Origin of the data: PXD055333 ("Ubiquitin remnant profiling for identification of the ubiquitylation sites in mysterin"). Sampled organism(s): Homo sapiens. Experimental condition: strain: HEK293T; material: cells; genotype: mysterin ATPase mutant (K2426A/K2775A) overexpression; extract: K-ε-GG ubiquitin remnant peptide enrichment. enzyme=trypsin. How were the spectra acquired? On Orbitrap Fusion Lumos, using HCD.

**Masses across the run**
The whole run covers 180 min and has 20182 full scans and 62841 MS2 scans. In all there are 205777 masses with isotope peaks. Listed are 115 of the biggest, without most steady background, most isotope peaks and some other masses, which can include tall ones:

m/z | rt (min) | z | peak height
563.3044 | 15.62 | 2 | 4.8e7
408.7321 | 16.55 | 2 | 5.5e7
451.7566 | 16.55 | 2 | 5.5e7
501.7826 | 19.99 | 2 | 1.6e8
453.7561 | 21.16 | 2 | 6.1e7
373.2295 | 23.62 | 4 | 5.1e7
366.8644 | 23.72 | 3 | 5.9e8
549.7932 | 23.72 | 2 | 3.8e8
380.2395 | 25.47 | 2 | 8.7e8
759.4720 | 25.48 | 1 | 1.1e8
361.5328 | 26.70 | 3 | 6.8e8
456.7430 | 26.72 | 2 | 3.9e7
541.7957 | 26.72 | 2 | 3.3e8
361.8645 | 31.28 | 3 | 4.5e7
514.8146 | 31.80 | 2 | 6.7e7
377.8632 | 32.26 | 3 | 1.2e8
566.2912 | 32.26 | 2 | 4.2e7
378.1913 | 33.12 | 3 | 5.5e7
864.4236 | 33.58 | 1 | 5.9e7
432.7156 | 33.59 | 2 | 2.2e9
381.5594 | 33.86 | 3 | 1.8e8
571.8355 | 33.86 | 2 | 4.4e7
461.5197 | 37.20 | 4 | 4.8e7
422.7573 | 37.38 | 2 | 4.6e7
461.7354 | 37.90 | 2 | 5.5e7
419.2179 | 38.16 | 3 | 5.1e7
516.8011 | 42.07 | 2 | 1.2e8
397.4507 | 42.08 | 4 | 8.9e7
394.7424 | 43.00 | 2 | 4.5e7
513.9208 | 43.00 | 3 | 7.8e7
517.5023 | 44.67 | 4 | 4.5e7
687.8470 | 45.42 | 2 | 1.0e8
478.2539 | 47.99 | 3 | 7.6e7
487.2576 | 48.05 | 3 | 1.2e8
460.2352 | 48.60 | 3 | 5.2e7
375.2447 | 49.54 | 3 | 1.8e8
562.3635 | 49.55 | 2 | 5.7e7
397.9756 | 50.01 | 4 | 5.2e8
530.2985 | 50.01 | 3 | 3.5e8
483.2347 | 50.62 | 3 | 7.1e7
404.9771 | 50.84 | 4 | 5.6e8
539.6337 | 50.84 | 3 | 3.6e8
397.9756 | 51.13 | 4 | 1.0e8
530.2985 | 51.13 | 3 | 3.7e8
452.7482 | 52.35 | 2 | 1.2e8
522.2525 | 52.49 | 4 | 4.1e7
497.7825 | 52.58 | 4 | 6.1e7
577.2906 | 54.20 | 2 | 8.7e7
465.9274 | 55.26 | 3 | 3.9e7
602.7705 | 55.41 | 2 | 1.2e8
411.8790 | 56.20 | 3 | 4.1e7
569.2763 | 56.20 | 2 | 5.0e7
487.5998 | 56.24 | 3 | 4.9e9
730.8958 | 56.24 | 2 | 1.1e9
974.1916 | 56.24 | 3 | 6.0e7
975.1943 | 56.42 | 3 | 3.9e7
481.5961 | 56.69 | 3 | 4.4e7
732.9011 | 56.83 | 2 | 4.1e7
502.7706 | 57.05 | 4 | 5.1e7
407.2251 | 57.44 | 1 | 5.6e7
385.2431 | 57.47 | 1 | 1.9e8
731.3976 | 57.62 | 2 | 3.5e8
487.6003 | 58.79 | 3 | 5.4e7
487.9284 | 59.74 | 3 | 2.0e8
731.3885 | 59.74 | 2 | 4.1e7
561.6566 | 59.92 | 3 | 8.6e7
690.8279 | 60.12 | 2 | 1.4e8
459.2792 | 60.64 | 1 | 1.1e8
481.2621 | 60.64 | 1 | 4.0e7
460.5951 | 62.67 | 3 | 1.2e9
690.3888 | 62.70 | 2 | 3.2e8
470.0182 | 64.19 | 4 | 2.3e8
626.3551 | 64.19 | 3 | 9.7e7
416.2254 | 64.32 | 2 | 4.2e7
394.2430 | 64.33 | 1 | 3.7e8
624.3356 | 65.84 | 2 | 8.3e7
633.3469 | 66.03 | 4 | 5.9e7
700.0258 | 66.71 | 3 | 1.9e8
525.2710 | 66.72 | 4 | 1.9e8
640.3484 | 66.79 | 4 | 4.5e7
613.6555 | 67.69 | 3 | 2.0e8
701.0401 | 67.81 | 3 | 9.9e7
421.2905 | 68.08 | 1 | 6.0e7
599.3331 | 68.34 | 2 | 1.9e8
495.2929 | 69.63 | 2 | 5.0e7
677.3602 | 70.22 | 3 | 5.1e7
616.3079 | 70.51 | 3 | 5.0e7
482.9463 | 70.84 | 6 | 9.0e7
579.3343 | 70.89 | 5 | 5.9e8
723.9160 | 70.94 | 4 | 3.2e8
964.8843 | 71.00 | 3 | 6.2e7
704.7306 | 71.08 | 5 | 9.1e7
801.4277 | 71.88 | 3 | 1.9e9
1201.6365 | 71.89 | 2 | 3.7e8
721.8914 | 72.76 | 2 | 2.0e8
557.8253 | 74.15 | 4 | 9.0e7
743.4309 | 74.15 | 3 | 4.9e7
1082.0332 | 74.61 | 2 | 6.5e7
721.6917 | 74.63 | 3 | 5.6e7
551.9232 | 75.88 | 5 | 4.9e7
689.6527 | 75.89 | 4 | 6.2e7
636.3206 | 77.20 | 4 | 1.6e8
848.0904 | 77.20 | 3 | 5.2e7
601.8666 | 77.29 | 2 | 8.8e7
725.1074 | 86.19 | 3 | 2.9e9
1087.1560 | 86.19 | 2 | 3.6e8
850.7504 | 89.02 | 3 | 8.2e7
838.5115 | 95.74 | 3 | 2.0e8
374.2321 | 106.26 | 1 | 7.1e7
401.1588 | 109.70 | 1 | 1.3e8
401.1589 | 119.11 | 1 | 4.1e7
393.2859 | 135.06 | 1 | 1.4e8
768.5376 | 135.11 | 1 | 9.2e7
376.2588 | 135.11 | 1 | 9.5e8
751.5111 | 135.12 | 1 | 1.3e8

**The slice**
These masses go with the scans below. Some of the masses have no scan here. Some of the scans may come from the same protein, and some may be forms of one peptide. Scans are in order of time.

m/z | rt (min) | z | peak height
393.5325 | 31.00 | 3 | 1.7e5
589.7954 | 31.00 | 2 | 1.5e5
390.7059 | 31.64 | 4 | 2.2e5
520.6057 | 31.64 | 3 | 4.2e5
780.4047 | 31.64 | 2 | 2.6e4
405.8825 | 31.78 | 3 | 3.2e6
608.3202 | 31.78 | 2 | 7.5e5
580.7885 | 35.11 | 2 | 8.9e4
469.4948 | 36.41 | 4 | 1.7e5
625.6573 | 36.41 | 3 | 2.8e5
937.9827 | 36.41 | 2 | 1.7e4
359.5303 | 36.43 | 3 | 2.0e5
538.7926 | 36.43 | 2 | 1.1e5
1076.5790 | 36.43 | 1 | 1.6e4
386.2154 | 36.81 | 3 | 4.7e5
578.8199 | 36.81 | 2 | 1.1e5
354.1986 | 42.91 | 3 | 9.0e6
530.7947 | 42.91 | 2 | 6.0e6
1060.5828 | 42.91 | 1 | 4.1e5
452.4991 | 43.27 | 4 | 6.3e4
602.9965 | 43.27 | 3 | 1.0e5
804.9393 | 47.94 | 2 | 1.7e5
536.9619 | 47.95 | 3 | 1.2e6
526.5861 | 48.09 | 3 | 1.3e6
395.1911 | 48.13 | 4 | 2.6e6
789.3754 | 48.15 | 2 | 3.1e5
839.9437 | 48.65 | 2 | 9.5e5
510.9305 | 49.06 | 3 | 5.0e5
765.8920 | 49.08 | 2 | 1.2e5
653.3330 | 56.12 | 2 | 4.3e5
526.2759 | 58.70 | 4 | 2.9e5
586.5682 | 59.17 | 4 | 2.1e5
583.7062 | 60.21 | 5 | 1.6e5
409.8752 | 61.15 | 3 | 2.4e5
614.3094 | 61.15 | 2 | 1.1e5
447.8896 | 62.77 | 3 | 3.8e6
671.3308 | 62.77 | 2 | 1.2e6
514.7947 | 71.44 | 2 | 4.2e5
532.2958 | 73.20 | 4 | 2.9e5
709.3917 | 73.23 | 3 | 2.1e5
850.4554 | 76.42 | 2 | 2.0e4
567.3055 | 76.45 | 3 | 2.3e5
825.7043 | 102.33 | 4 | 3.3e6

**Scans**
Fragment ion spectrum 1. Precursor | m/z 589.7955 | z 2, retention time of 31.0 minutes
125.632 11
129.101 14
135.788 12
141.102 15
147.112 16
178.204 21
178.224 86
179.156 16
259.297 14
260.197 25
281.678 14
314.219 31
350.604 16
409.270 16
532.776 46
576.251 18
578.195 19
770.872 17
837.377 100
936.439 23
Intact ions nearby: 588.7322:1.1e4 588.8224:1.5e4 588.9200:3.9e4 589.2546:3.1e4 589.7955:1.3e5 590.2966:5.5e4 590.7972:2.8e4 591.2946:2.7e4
Fragment matches:
y7	837.38
a2	314.22
y2	260.20
y8	936.44
y1	147.11
y1-H2O	129.10
Ranking:
- K(+114.04)VC(+57.02)STNDLK 0.99
Protein: Poly [ADP-ribose] polymerase 1 (PARP1, P09874)

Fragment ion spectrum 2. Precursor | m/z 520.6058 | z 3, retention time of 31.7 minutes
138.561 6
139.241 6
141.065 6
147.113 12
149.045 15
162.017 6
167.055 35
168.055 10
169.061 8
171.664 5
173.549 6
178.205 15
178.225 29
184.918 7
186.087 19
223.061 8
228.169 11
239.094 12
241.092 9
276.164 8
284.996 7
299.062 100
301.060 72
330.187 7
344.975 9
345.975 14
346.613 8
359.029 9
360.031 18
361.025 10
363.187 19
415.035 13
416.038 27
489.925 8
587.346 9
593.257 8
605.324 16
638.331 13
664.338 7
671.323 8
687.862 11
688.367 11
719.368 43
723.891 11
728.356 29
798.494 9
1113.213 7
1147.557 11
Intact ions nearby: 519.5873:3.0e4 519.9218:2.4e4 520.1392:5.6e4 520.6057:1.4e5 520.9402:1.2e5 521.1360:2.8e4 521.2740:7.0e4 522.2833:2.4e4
Fragment matches:
y5	719.37
b7	728.36
b2	186.09
y3	363.19
y4	605.32
y10^2+	638.33
y1	147.11
y11^2+ 13C	688.37
y9	1147.56
y11^2+	687.86
b2-NH3	169.06
Ranking:
- GQVKEEGINK(+114.04)SEK 0.99
Protein: Poly [ADP-ribose] polymerase 1 (PARP1, P09874)

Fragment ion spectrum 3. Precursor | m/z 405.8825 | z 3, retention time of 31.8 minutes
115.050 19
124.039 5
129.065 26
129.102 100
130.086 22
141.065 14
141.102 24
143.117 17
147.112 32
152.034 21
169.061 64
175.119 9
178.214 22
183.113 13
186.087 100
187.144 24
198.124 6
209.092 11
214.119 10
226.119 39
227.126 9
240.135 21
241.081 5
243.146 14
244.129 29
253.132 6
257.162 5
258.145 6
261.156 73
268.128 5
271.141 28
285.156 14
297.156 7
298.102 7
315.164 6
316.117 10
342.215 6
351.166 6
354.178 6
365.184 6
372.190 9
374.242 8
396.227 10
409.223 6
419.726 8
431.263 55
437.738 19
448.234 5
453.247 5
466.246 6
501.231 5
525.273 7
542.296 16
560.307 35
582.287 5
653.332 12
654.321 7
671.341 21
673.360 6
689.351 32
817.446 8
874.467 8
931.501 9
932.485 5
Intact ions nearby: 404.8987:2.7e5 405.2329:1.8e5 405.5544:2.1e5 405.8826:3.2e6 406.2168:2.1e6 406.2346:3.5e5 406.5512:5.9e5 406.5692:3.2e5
Compared with scan 2, the neutral mass is about 344.17 Da lighter. Recurring here: scan 2's b2 and y1. Moved by the same mass, divided by the ion's charge: that scan's y4 to 261.16 (y2 here), y10^2+ to 466.25 (y7^2+ here).
Fragment matches:
y1-H2O	129.10
b2	186.09
y2	261.16
b2-NH3	169.06
y4	431.26
y5	560.31
y6	689.35
y1	147.11
y2-NH3	244.13
y1-NH3	130.09
y6-H2O	671.34
y5-H2O	542.30
y2-H2O	243.15
b3	285.16
internal EEG	316.12
internal K(+114.04)E	372.19
y7	931.50
y3	374.24
internal EEG-H2O	298.10
y7^2+	466.25
internal VK(+114.04)	342.22
internal K(+114.04)E-H2O	354.18
b3-NH3	268.13
a3	257.16
internal K(+114.04)EE	501.23
Ranking:
- GQVK(+114.04)EEGINK 0.99
Protein: Poly [ADP-ribose] polymerase 1 (PARP1, P09874)

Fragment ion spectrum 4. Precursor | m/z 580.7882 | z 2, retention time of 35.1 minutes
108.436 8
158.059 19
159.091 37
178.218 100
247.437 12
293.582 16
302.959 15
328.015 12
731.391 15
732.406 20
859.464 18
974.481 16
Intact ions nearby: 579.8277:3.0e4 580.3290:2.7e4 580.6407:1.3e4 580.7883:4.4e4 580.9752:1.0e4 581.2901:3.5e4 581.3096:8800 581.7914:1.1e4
Fragment matches:
W immonium	159.09
y6	859.46
y7	974.48
Ranking:
- WDDQQK(+114.04)VK 0.65
- WDDQQKVK(+114.04) 0.15
- other 0.20
Too few site-determining ions to place the modification firmly.
Protein: Poly [ADP-ribose] polymerase 1 (PARP1, P09874), if the peptide is right

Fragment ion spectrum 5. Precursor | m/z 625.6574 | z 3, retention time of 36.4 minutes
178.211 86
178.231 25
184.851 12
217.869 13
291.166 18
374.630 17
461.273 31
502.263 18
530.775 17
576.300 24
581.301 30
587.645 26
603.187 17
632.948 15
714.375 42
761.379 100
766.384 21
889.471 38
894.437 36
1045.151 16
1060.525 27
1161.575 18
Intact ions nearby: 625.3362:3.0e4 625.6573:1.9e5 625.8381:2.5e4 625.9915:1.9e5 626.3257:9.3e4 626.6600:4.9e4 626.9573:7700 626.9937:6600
Fragment matches:
y8	761.38
b8	714.38
y5	461.27
y11^2+	581.30
y10	1060.53
y6	576.30
y3	291.17
y9^2+	502.26
y11	1161.58
y10^2+	530.78
Ranking:
- KTAEAGGVTGK(+114.04)GQDGIGSK 0.90
Protein: Poly [ADP-ribose] polymerase 1 (PARP1, P09874)

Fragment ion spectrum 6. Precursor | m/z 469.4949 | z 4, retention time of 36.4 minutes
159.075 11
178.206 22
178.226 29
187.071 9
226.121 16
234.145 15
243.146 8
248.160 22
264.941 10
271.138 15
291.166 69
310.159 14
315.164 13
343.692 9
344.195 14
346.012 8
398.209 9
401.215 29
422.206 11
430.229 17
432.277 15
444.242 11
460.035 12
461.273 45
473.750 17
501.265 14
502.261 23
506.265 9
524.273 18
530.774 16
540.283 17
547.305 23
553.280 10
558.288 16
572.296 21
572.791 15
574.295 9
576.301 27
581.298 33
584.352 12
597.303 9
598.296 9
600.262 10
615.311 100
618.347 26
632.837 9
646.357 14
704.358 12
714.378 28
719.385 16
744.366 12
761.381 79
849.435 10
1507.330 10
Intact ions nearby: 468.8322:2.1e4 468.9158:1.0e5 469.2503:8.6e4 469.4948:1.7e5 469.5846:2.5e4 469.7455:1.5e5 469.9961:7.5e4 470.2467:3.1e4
The same neutral mass as scan 5, in a different charge state and at about the same time. Shared peaks include that scan's b8, y3, y5, y6, y8, y9^2+, y10^2+ and y11^2+.
Fragment matches:
b7	615.31
y8	761.38
y3	291.17
y5	461.27
y11^2+	581.30
internal TGK(+114.04)	401.22
b8	714.38
y6	576.30
y9^2+	502.26
y11-H2O^2+	572.30
b6-H2O	540.28
b4	430.23
y10^2+	530.77
b6	558.29
b6-NH3^2+	271.14
y2	234.15
b5	501.27
internal GGVT	315.16
y7	704.36
internal TG	159.08
y5-NH3	444.24
b7-H2O	597.30
Ranking:
- KTAEAGGVTGK(+114.04)GQDGIGSK 0.99
Protein: Poly [ADP-ribose] polymerase 1 (PARP1, P09874)

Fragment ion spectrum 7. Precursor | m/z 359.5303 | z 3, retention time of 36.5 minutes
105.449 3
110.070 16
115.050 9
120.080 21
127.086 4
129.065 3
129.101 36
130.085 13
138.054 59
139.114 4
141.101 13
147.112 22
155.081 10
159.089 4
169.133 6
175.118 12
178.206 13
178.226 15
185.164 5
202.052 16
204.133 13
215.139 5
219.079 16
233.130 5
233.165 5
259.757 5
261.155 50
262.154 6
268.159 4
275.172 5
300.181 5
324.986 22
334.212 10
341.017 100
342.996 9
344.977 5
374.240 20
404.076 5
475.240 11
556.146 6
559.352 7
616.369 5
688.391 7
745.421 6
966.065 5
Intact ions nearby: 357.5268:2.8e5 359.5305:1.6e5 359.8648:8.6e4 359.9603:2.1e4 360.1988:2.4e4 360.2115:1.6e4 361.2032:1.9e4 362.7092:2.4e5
Fragment matches:
y3	261.16
y1-H2O	129.10
y1	147.11
y4	374.24
b2	219.08
y1-NH3	130.09
y2	204.13
b2-CH4SO	155.08
y6	745.42
y5	616.37
y5-NH3^2+	300.18
Ranking:
- AM(+15.99)IEK(+114.04)LGGK 0.99
Protein: Poly [ADP-ribose] polymerase 1 (PARP1, P09874)

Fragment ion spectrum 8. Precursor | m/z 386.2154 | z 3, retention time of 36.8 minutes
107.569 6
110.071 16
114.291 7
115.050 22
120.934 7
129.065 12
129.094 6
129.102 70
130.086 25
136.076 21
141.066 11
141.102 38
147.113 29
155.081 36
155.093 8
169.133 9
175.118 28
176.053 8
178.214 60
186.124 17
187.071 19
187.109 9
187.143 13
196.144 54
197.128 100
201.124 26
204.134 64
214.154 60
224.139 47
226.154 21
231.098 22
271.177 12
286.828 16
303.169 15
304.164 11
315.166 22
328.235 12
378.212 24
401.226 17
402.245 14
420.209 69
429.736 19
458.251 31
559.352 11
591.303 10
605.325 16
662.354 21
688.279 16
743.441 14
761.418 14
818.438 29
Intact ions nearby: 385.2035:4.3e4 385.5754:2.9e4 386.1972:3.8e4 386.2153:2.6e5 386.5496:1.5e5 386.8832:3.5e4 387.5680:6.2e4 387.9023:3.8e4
Fragment matches:
y1-H2O	129.10
y4	420.21
y2	204.13
a2	214.15
b2-H2O	224.14
y8^2+	458.25
y1	147.11
y7	818.44
y1-NH3	130.09
b4-H2O	378.21
y3-H2O	315.17
y5	662.35
y2-H2O	186.12
y6	761.42
y2-NH3	187.11
Ranking:
- QLPGVK(+114.04)SEGK 0.99
Protein: Poly [ADP-ribose] polymerase 1 (PARP1, P09874)

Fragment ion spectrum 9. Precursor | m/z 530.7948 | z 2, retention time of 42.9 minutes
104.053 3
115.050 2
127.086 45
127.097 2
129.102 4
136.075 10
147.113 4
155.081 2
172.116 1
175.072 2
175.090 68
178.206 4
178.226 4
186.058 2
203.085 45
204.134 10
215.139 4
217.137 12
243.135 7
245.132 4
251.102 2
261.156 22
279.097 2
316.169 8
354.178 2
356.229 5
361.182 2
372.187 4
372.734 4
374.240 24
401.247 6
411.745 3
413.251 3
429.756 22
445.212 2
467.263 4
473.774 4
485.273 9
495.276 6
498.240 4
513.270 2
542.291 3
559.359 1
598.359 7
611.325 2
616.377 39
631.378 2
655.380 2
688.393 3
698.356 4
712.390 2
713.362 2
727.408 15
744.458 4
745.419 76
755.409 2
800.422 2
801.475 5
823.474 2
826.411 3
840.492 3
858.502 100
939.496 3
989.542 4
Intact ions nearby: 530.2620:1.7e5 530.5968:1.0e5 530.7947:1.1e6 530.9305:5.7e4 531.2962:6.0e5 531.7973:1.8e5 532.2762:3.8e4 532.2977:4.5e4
Compared with scan 7, this peptide measures about 15.99 Da lighter. The peaks in common include that scan's y1, y2, y3, y4, y5 and y6. Moved by the same mass: scan 7's b2 to 203.09.
Fragment matches:
y7	858.50
y6	745.42
a2	175.09
b2	203.09
y5	616.38
y4	374.24
y7^2+	429.76
y3	261.16
y6-H2O	727.41
internal MI-CO	217.14
y2	204.13
internal IEK(+114.04)	485.27
b3	316.17
internal IEK(+114.04)L	598.36
internal IE	243.14
y8^2+	495.28
y4-H2O	356.23
internal IE-CO	215.14
internal MI	245.13
y1	147.11
internal IEK(+114.04)-H2O	467.26
internal EK(+114.04)	372.19
y1-H2O	129.10
y8	989.54
internal K(+114.04)LG	413.25
y7-H2O	840.49
M immonium	104.05
internal EK(+114.04)LG	542.29
internal EK(+114.04)-H2O	354.18
b4	445.21
internal GG	115.05
Ranking:
- AMIEK(+114.04)LGGK 0.99
Protein: Poly [ADP-ribose] polymerase 1 (PARP1, P09874)

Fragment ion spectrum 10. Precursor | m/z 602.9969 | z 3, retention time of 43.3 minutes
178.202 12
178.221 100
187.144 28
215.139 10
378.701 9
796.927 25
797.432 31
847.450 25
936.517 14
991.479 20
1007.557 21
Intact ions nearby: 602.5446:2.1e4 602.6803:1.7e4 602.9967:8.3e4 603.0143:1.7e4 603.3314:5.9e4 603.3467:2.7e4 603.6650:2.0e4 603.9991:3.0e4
Fragment matches:
y14^2+ 13C	797.43
a2	187.14
y14^2+	796.93
y15^2+	847.45
y9	1007.56
y8	936.52
b2	215.14
Ranking:
- LTGTANK(+114.04)ASLC(+57.02)ISTKK 0.90
Protein: Poly [ADP-ribose] polymerase 1 (PARP1, P09874)

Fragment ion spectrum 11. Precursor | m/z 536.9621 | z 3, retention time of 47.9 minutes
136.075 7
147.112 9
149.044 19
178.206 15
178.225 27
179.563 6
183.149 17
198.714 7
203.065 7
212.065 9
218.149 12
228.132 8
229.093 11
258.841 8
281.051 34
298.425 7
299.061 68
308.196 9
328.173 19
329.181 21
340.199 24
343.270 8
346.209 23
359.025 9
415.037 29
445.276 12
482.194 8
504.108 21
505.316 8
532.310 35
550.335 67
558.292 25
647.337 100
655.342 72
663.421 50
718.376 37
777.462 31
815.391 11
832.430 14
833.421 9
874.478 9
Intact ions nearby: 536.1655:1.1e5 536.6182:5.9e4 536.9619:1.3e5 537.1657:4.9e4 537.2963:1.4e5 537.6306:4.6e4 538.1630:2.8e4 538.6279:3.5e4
Fragment matches:
y6	647.34
b4	550.34
b5	663.42
y7	718.38
y5	532.31
b6	777.46
b2	340.20
y3	346.21
y3-NH3	329.18
y4	445.28
y2	218.15
y8-NH3	815.39
internal NN	229.09
internal PPL	308.20
y1	147.11
b7-NH3	874.48
internal LN	228.13
internal DS	203.07
Ranking:
- K(+114.04)PPLLNNADSVQAK 0.99
Protein: Poly [ADP-ribose] polymerase 1 (PARP1, P09874)

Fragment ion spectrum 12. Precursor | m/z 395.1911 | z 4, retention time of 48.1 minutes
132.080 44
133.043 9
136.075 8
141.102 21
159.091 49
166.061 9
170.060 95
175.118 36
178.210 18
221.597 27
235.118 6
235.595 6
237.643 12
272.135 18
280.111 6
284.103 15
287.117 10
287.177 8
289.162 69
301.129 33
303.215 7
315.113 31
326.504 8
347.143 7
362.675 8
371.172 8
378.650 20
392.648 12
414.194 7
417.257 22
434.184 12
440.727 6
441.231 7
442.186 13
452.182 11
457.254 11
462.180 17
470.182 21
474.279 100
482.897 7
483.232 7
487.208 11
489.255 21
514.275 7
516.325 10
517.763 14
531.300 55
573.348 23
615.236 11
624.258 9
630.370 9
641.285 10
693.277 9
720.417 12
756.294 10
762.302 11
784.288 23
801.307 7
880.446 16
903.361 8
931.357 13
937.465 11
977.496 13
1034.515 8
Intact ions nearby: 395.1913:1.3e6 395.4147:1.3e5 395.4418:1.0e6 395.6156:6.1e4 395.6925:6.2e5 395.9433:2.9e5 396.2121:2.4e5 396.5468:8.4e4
Fragment matches:
y2	289.16
y3	531.30
W immonium	159.09
y1	175.12
internal PGC(+57.02)	315.11
y2-NH3	272.14
internal PGC(+57.02)F	462.18
y6	937.47
b3	487.21
b5	641.29
y4	630.37
C(cam) immonium	133.04
Y immonium	136.08
y3-NH3	514.28
b6	801.31
Ranking:
- WYHPGC(+57.02)FVK(+114.04)NR 0.99
Protein: Poly [ADP-ribose] polymerase 1 (PARP1, P09874)

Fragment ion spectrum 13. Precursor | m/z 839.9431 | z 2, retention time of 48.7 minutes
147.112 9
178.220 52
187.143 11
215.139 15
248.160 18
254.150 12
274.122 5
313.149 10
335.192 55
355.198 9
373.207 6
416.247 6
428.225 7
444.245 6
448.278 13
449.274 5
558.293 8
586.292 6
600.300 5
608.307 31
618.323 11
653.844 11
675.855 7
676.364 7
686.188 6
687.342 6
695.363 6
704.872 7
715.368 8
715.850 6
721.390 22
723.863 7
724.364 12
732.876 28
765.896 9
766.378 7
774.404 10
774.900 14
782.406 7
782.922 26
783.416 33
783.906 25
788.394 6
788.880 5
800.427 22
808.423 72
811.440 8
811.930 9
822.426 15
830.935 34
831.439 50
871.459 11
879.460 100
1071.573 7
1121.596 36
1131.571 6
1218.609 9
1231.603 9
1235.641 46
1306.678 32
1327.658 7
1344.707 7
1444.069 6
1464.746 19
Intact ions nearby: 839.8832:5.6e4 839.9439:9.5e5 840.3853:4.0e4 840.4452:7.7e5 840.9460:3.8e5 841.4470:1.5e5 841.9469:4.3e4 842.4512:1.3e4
Compared with scan 10, this peptide measures about 128.10 Da lighter. Shared peaks include scan 10's b2. Shifted by that mass, divided by the ion's charge: that scan's y8 to 808.42 (y7 here), y9 to 879.46 (y8 here), y14^2+ to 732.88 (y13^2+ here).
Fragment matches:
y8	879.46
y7	808.42
y3	335.19
parent-H2O^2+ 13C	831.44
y10	1235.64
y9	1121.60
parent-H2O^2+	830.94
y11	1306.68
y5	608.31
y13^2+	732.88
y6	721.39
b7	800.43
y13	1464.75
y2	248.16
b2	215.14
y4	448.28
b3-H2O	254.15
y13-NH3^2+	724.36
b8	871.46
y10^2+	618.32
a2	187.14
y11^2+	653.84
y1	147.11
b4-H2O	355.20
y10-NH3	1218.61
b11	1231.60
b6	558.29
internal ANK(+114.04)	428.23
b12-NH3	1327.66
b10	1071.57
b5	444.25
b4	373.21
y12-H2O^2+	695.36
a5	416.25
internal LC(+57.02)	274.12
Ranking:
- LTGTANK(+114.04)ASLC(+57.02)ISTK 0.99
Protein: Poly [ADP-ribose] polymerase 1 (PARP1, P09874)

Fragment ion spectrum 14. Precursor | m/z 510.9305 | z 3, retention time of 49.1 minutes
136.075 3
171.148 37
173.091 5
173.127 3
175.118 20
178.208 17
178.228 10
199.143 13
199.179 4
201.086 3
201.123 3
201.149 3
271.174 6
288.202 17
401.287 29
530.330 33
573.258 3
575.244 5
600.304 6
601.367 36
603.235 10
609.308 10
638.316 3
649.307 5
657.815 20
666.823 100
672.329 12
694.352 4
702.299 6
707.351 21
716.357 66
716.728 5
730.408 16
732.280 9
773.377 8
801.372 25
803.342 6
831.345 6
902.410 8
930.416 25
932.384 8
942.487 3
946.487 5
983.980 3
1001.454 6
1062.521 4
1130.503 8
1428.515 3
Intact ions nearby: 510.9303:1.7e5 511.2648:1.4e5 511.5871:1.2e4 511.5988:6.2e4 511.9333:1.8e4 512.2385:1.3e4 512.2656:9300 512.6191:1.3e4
Fragment matches:
y11^2+	666.82
y12^2+	716.36
a2	171.15
y5	601.37
y4	530.33
y3	401.29
b8	930.42
b7	801.37
y12-H2O^2+	707.35
y11-H2O^2+	657.82
y1	175.12
y2	288.20
y6	730.41
b2	199.14
b6	672.33
y10^2+	609.31
b10	1130.50
a7	773.38
b9	1001.45
y2-NH3	271.17
y10-H2O^2+	600.30
internal EA-CO	173.09
y8	946.49
internal EA	201.09
y3^2+	201.15
Ranking:
- VVDRDSEEAEIIR 0.99
Protein: Poly [ADP-ribose] polymerase 1 (PARP1, P09874)

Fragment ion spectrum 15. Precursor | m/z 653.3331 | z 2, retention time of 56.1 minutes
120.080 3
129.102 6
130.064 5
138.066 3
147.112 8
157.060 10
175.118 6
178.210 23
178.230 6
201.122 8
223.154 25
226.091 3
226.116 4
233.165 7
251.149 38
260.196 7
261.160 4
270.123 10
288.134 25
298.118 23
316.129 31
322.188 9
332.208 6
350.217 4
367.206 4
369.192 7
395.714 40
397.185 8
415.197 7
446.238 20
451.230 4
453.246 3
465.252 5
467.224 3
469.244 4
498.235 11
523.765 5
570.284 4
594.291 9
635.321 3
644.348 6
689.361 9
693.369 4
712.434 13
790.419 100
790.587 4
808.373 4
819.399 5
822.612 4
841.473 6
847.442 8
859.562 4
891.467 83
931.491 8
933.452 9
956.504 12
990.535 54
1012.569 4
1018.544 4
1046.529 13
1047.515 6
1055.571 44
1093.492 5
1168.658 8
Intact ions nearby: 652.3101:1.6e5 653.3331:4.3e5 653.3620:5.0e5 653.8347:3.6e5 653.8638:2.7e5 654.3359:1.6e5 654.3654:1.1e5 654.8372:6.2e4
Fragment matches:
y5	790.42
y6	891.47
y7	990.54
y5^2+	395.71
b2	316.13
a2	288.13
b2-H2O	298.12
y6^2+	446.24
b4-H2O	498.24
y2	322.19
internal VT	201.12
b3-H2O	397.19
b3	415.20
y1	175.12
y4	693.37
internal TPK(+114.04)E	570.28
y3	451.23
F immonium	120.08
Ranking:
- EWVTPK(+114.04)EFR 0.99
Protein: Poly [ADP-ribose] polymerase 1 (PARP1, P09874)

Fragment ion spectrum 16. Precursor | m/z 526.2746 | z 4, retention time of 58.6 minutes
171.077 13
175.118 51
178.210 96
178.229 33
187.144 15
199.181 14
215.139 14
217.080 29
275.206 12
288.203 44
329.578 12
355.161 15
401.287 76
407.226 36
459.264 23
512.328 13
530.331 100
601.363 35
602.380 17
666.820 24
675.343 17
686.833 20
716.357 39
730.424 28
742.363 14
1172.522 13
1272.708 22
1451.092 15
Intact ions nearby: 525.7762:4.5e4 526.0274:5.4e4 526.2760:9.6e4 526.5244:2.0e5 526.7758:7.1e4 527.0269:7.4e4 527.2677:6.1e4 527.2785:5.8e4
Relative to scan 14, this peptide measures about 571.30 Da heavier. Recurring here: that scan's y1, y2, y3, y4, y5, y11^2+ and y12^2+.
Fragment matches:
y4	530.33
y3	401.29
y1	175.12
y2	288.20
y12^2+	716.36
y5	601.36
b2	217.08
y11^2+	666.82
b11^2+	686.83
b12-H2O^2+	742.36
Ranking:
- TDIK(+114.04)VVDRDSEEAEIIR 0.99
Protein: Poly [ADP-ribose] polymerase 1 (PARP1, P09874)

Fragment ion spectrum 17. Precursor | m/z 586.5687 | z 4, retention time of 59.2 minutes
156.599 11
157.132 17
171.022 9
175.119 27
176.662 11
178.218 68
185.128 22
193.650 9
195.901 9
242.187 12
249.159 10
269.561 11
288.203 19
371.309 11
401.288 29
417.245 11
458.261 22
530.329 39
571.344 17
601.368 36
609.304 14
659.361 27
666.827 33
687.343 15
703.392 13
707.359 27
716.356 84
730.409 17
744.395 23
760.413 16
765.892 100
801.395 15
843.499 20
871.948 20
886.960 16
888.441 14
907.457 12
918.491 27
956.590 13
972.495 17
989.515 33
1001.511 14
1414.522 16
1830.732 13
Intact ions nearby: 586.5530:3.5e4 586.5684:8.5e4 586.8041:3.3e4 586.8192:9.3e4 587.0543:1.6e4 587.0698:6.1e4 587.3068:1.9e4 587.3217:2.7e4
Against scan 16, the neutral mass is about 241.18 Da heavier. Shared peaks include that scan's y1, y2, y3, y4, y5, y11^2+ and y12^2+. Moved by the same mass: scan 16's b2 to 458.26 (b4 here).
Fragment matches:
y13^2+	765.89
y12^2+	716.36
y4	530.33
y5	601.37
y11^2+	666.83
y3	401.29
y12-H2O^2+	707.36
y1	175.12
b4	458.26
b14^2+	871.95
y2	288.20
y6	730.41
b5	571.34
y14^2+	886.96
y10^2+	609.30
b2	242.19
Ranking:
- LKTDIK(+114.04)VVDRDSEEAEIIR 0.99
Protein: Poly [ADP-ribose] polymerase 1 (PARP1, P09874)

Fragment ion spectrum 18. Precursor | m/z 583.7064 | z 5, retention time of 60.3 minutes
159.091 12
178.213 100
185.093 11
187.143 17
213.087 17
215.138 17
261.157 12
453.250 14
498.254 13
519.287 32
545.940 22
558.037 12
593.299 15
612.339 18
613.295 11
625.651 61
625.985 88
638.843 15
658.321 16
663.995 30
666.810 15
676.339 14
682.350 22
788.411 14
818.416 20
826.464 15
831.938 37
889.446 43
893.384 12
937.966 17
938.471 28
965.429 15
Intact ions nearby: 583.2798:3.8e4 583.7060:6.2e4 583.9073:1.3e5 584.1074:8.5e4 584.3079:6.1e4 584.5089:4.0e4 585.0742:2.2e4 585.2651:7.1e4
Fragment matches:
y17^3+ 13C	625.99
y17^3+	625.65
y16^2+	889.45
y15^2+	831.94
y18^3+	664.00
y17^2+ 13C	938.47
y17^2+	937.97
b2	215.14
a2	187.14
y11^2+	638.84
y16^3+	593.30
y14^2+	788.41
y3	261.16
Ranking:
- LTLK(+114.04)GGAAVDPDSGLEHSAHVLEK(+114.04)GGK 0.25
- LTLK(+114.04)GGAAVDPDSGLEHSAHVLEKGGK(+114.04) 0.15
- other 0.60
Too few site-determining ions to place the modification firmly.
Protein: Poly [ADP-ribose] polymerase 1 (PARP1, P09874), if the peptide is right

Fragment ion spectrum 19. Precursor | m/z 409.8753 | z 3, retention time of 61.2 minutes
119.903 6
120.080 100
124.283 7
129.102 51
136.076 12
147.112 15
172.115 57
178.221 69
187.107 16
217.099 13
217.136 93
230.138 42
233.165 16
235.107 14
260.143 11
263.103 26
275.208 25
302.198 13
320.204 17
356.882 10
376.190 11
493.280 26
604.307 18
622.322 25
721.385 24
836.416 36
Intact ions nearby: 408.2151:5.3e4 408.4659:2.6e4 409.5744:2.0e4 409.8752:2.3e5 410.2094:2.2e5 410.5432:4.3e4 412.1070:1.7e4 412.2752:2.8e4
Fragment matches:
F immonium	120.08
a2	217.14
y1-H2O	129.10
y7	836.42
internal FD	263.10
y4	493.28
y5	622.32
y2	275.21
y6	721.39
y5-H2O	604.31
y1	147.11
internal FD-CO	235.11
internal MK	260.14
Ranking:
- MIFDVESMKK 0.99
Protein: Poly [ADP-ribose] polymerase 1 (PARP1, P09874)

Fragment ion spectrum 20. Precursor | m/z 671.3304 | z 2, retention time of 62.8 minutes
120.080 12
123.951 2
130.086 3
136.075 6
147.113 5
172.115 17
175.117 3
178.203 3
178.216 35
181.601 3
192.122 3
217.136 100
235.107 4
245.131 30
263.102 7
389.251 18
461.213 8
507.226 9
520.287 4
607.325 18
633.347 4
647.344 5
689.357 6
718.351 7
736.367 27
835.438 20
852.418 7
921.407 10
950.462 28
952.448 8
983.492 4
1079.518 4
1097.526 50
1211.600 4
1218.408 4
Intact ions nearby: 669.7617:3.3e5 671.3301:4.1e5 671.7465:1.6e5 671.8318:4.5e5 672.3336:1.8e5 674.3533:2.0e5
Against scan 19, the neutral mass is about 114.04 Da heavier. Shared peaks include that scan's y1. Shifted by that mass: scan 19's y2 to 389.25, y4 to 607.33, y5 to 736.37, y6 to 835.44, y7 to 950.46.
Fragment matches:
a2	217.14
y8	1097.53
b2	245.13
y7	950.46
y5	736.37
y6	835.44
y4	607.33
y2	389.25
F immonium	120.08
b4	507.23
internal FD	263.10
y5-H2O	718.35
y1	147.11
internal FD-CO	235.11
y3	520.29
y8-H2O	1079.52
y1-NH3	130.09
Ranking:
- MIFDVESMK(+114.04)K 0.99
Protein: Poly [ADP-ribose] polymerase 1 (PARP1, P09874)

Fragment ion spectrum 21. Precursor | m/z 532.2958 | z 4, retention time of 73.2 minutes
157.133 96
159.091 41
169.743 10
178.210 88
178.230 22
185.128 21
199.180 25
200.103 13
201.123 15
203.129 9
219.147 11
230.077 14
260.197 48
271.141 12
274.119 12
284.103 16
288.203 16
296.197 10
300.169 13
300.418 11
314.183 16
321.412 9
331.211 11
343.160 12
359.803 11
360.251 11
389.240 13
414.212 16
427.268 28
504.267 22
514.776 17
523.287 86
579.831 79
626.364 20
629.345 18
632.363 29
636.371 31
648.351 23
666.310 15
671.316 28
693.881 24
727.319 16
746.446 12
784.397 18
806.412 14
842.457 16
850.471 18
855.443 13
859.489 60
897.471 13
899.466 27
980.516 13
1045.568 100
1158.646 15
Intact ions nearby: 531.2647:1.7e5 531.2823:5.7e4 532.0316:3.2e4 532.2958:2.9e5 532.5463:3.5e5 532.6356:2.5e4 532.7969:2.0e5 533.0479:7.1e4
Fragment matches:
y8	1045.57
a2	157.13
y8^2+	523.29
y9^2+	579.83
y7	859.49
y2	260.20
W immonium	159.09
y10^2+	636.37
y5	632.36
b3	427.27
y11^2+	693.88
y4	504.27
b2	185.13
b5	626.36
y8-NH3^2+	514.78
internal K(+114.04)A	314.18
y7-NH3	842.46
internal IWN	414.21
y9	1158.65
y13-NH3^2+	806.41
internal ND	230.08
internal AQ	200.10
internal IW	300.17
y3	389.24
b7	855.44
internal NDL	343.16
Ranking:
- ALK(+114.04)AQNDLIWNIKDELK 0.99
Protein: Poly [ADP-ribose] polymerase 1 (PARP1, P09874)

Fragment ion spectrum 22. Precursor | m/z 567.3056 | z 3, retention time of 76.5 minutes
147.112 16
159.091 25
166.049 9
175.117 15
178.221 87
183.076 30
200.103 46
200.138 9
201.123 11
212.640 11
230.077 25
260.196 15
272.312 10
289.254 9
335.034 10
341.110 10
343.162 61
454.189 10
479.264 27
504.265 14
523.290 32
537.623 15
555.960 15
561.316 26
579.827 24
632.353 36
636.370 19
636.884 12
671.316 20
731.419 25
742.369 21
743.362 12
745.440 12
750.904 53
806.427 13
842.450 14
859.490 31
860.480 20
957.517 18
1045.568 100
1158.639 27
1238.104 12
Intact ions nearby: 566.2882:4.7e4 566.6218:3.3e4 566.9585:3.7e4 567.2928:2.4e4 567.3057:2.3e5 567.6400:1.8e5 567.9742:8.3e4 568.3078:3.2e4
Against scan 21, the neutral mass is about 426.26 Da lighter. Recurring here: scan 21's y4, y5, y7, y8, y8^2+, y9, y9^2+ and y10^2+. Shifted by that mass: scan 21's b5 to 200.10 (b2 here).
Fragment matches:
y8	1045.57
internal NDL	343.16
y12^2+	750.90
b2	200.10
y5	632.35
y8^2+	523.29
y7	859.49
b2-NH3	183.08
y9	1158.64
W immonium	159.09
internal ND	230.08
y9^2+	579.83
y10^2+	636.37
y1	147.11
y2	260.20
y7-NH3	842.45
y4	504.27
y13-NH3^2+	806.43
y6	745.44
Ranking:
- AQNDLIWNIKDELK 0.99
Protein: Poly [ADP-ribose] polymerase 1 (PARP1, P09874)
Likely also present: THVADFAPEVAWVTR/3 at m/z 566.96, with y1 175.12, y4 561.32, b6 671.32, y6 731.42, y8 957.52

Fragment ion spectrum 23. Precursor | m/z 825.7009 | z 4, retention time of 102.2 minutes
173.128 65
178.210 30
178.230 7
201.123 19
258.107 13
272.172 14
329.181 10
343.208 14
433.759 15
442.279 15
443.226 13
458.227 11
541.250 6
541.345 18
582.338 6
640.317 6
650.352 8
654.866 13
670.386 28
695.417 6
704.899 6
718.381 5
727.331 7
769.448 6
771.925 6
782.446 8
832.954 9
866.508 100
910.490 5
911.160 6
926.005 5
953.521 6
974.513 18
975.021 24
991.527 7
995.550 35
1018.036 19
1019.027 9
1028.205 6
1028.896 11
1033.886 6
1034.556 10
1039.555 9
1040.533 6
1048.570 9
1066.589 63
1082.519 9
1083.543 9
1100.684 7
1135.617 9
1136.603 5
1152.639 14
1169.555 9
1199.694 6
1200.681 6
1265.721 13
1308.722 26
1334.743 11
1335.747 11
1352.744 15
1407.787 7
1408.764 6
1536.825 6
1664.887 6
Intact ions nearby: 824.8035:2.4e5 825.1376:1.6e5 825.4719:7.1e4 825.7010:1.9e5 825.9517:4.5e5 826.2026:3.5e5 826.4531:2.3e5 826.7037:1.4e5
Fragment matches:
y8	866.51
a2	173.13
y10	1066.59
y9	995.55
y6	670.39
y11	1308.72
y17^2+ 13C	975.02
y18^2+	1018.04
b2	201.12
y5	541.35
y17^2+	974.51
y4	442.28
b12	1352.74
y8^2+	433.76
b10	1152.64
y3	343.21
y2	272.17
internal K(+114.04)AE	443.23
y11^2+	654.87
b11	1265.72
internal QE	258.11
b12-NH3	1335.75
b4	458.23
b12-H2O	1334.74
b3	329.18
b9	1039.56
b10-NH3	1135.62
y15^2+	832.95
y10-H2O	1048.57
y12	1407.79
y7	769.45
y15	1664.89
b25^3+	953.52
y27^3+	1033.89
y13	1536.83
y16^2+	926.01
b6	718.38
y24^3+	910.49
Ranking:
- SLQELFLAHILSPWGAEVK(+114.04)AEPVEVVAPR 0.99
Protein: Poly [ADP-ribose] polymerase 1 (PARP1, P09874)

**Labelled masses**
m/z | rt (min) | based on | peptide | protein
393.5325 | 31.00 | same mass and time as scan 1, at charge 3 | K(+114.04)VC(+57.02)STNDLK | PARP1
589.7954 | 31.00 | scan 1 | K(+114.04)VC(+57.02)STNDLK | PARP1
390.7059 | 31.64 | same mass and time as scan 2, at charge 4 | GQVKEEGINK(+114.04)SEK | PARP1
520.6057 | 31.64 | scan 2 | GQVKEEGINK(+114.04)SEK | PARP1
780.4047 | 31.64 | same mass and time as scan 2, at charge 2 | GQVKEEGINK(+114.04)SEK | PARP1
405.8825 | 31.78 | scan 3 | GQVK(+114.04)EEGINK | PARP1
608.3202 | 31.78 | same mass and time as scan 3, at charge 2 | GQVK(+114.04)EEGINK | PARP1
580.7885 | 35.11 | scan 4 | WDDQQK(+114.04)VK (uncertain) | PARP1, if the peptide is right
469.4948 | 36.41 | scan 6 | KTAEAGGVTGK(+114.04)GQDGIGSK | PARP1
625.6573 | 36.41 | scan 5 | KTAEAGGVTGK(+114.04)GQDGIGSK | PARP1
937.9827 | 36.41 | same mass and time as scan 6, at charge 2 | KTAEAGGVTGK(+114.04)GQDGIGSK | PARP1
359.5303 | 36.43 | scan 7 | AM(+15.99)IEK(+114.04)LGGK | PARP1
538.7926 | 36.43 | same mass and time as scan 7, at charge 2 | AM(+15.99)IEK(+114.04)LGGK | PARP1
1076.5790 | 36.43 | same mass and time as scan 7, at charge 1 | AM(+15.99)IEK(+114.04)LGGK | PARP1
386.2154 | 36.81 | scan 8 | QLPGVK(+114.04)SEGK | PARP1
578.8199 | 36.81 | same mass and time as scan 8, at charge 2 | QLPGVK(+114.04)SEGK | PARP1
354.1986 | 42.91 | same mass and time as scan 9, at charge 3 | AMIEK(+114.04)LGGK | PARP1
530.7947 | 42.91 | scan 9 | AMIEK(+114.04)LGGK | PARP1
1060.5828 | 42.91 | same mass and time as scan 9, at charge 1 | AMIEK(+114.04)LGGK | PARP1
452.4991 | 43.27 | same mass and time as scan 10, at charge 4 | LTGTANK(+114.04)ASLC(+57.02)ISTKK | PARP1
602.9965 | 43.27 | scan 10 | LTGTANK(+114.04)ASLC(+57.02)ISTKK | PARP1
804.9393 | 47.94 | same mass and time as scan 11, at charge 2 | K(+114.04)PPLLNNADSVQAK | PARP1
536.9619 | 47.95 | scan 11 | K(+114.04)PPLLNNADSVQAK | PARP1
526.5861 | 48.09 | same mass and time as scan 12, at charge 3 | WYHPGC(+57.02)FVK(+114.04)NR | PARP1
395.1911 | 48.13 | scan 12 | WYHPGC(+57.02)FVK(+114.04)NR | PARP1
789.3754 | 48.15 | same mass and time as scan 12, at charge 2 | WYHPGC(+57.02)FVK(+114.04)NR | PARP1
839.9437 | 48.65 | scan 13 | LTGTANK(+114.04)ASLC(+57.02)ISTK | PARP1
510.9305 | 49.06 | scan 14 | VVDRDSEEAEIIR | PARP1
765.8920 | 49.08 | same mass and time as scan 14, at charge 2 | VVDRDSEEAEIIR | PARP1
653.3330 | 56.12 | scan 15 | EWVTPK(+114.04)EFR | PARP1
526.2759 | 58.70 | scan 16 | TDIK(+114.04)VVDRDSEEAEIIR | PARP1
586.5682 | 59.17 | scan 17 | LKTDIK(+114.04)VVDRDSEEAEIIR | PARP1
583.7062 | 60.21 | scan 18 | LTLK(+114.04)GGAAVDPDSGLEHSAHVLEK(+114.04)GGK (only a guess) | PARP1, if the peptide is right
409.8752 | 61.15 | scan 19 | MIFDVESMKK | PARP1
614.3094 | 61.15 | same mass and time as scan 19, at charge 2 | MIFDVESMKK | PARP1
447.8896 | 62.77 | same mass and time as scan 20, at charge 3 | MIFDVESMK(+114.04)K | PARP1
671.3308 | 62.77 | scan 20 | MIFDVESMK(+114.04)K | PARP1
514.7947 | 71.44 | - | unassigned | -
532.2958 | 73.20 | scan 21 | ALK(+114.04)AQNDLIWNIKDELK | PARP1
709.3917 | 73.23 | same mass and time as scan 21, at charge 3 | ALK(+114.04)AQNDLIWNIKDELK | PARP1
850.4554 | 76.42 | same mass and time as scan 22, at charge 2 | AQNDLIWNIKDELK | PARP1
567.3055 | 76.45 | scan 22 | AQNDLIWNIKDELK | PARP1
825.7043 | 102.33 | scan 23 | SLQELFLAHILSPWGAEVK(+114.04)AEPVEVVAPR | PARP1

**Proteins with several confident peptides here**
- Scans 1, 2, 3, 5, 6, 7, 8, 9, 10, 11, 12, 13, 14, 15, 16, 17, 19, 20, 21, 22 and 23: 18 peptides of Poly [ADP-ribose] polymerase 1 (PARP1, P09874). These scans cover residues 87-105, 157-167, 198-207, 237-262, 332-340, 410-434, 468-496, 509-521, 675-684, 748-761 and 797-815 of its 1014 residues. Scans 4 and 18 may belong here too.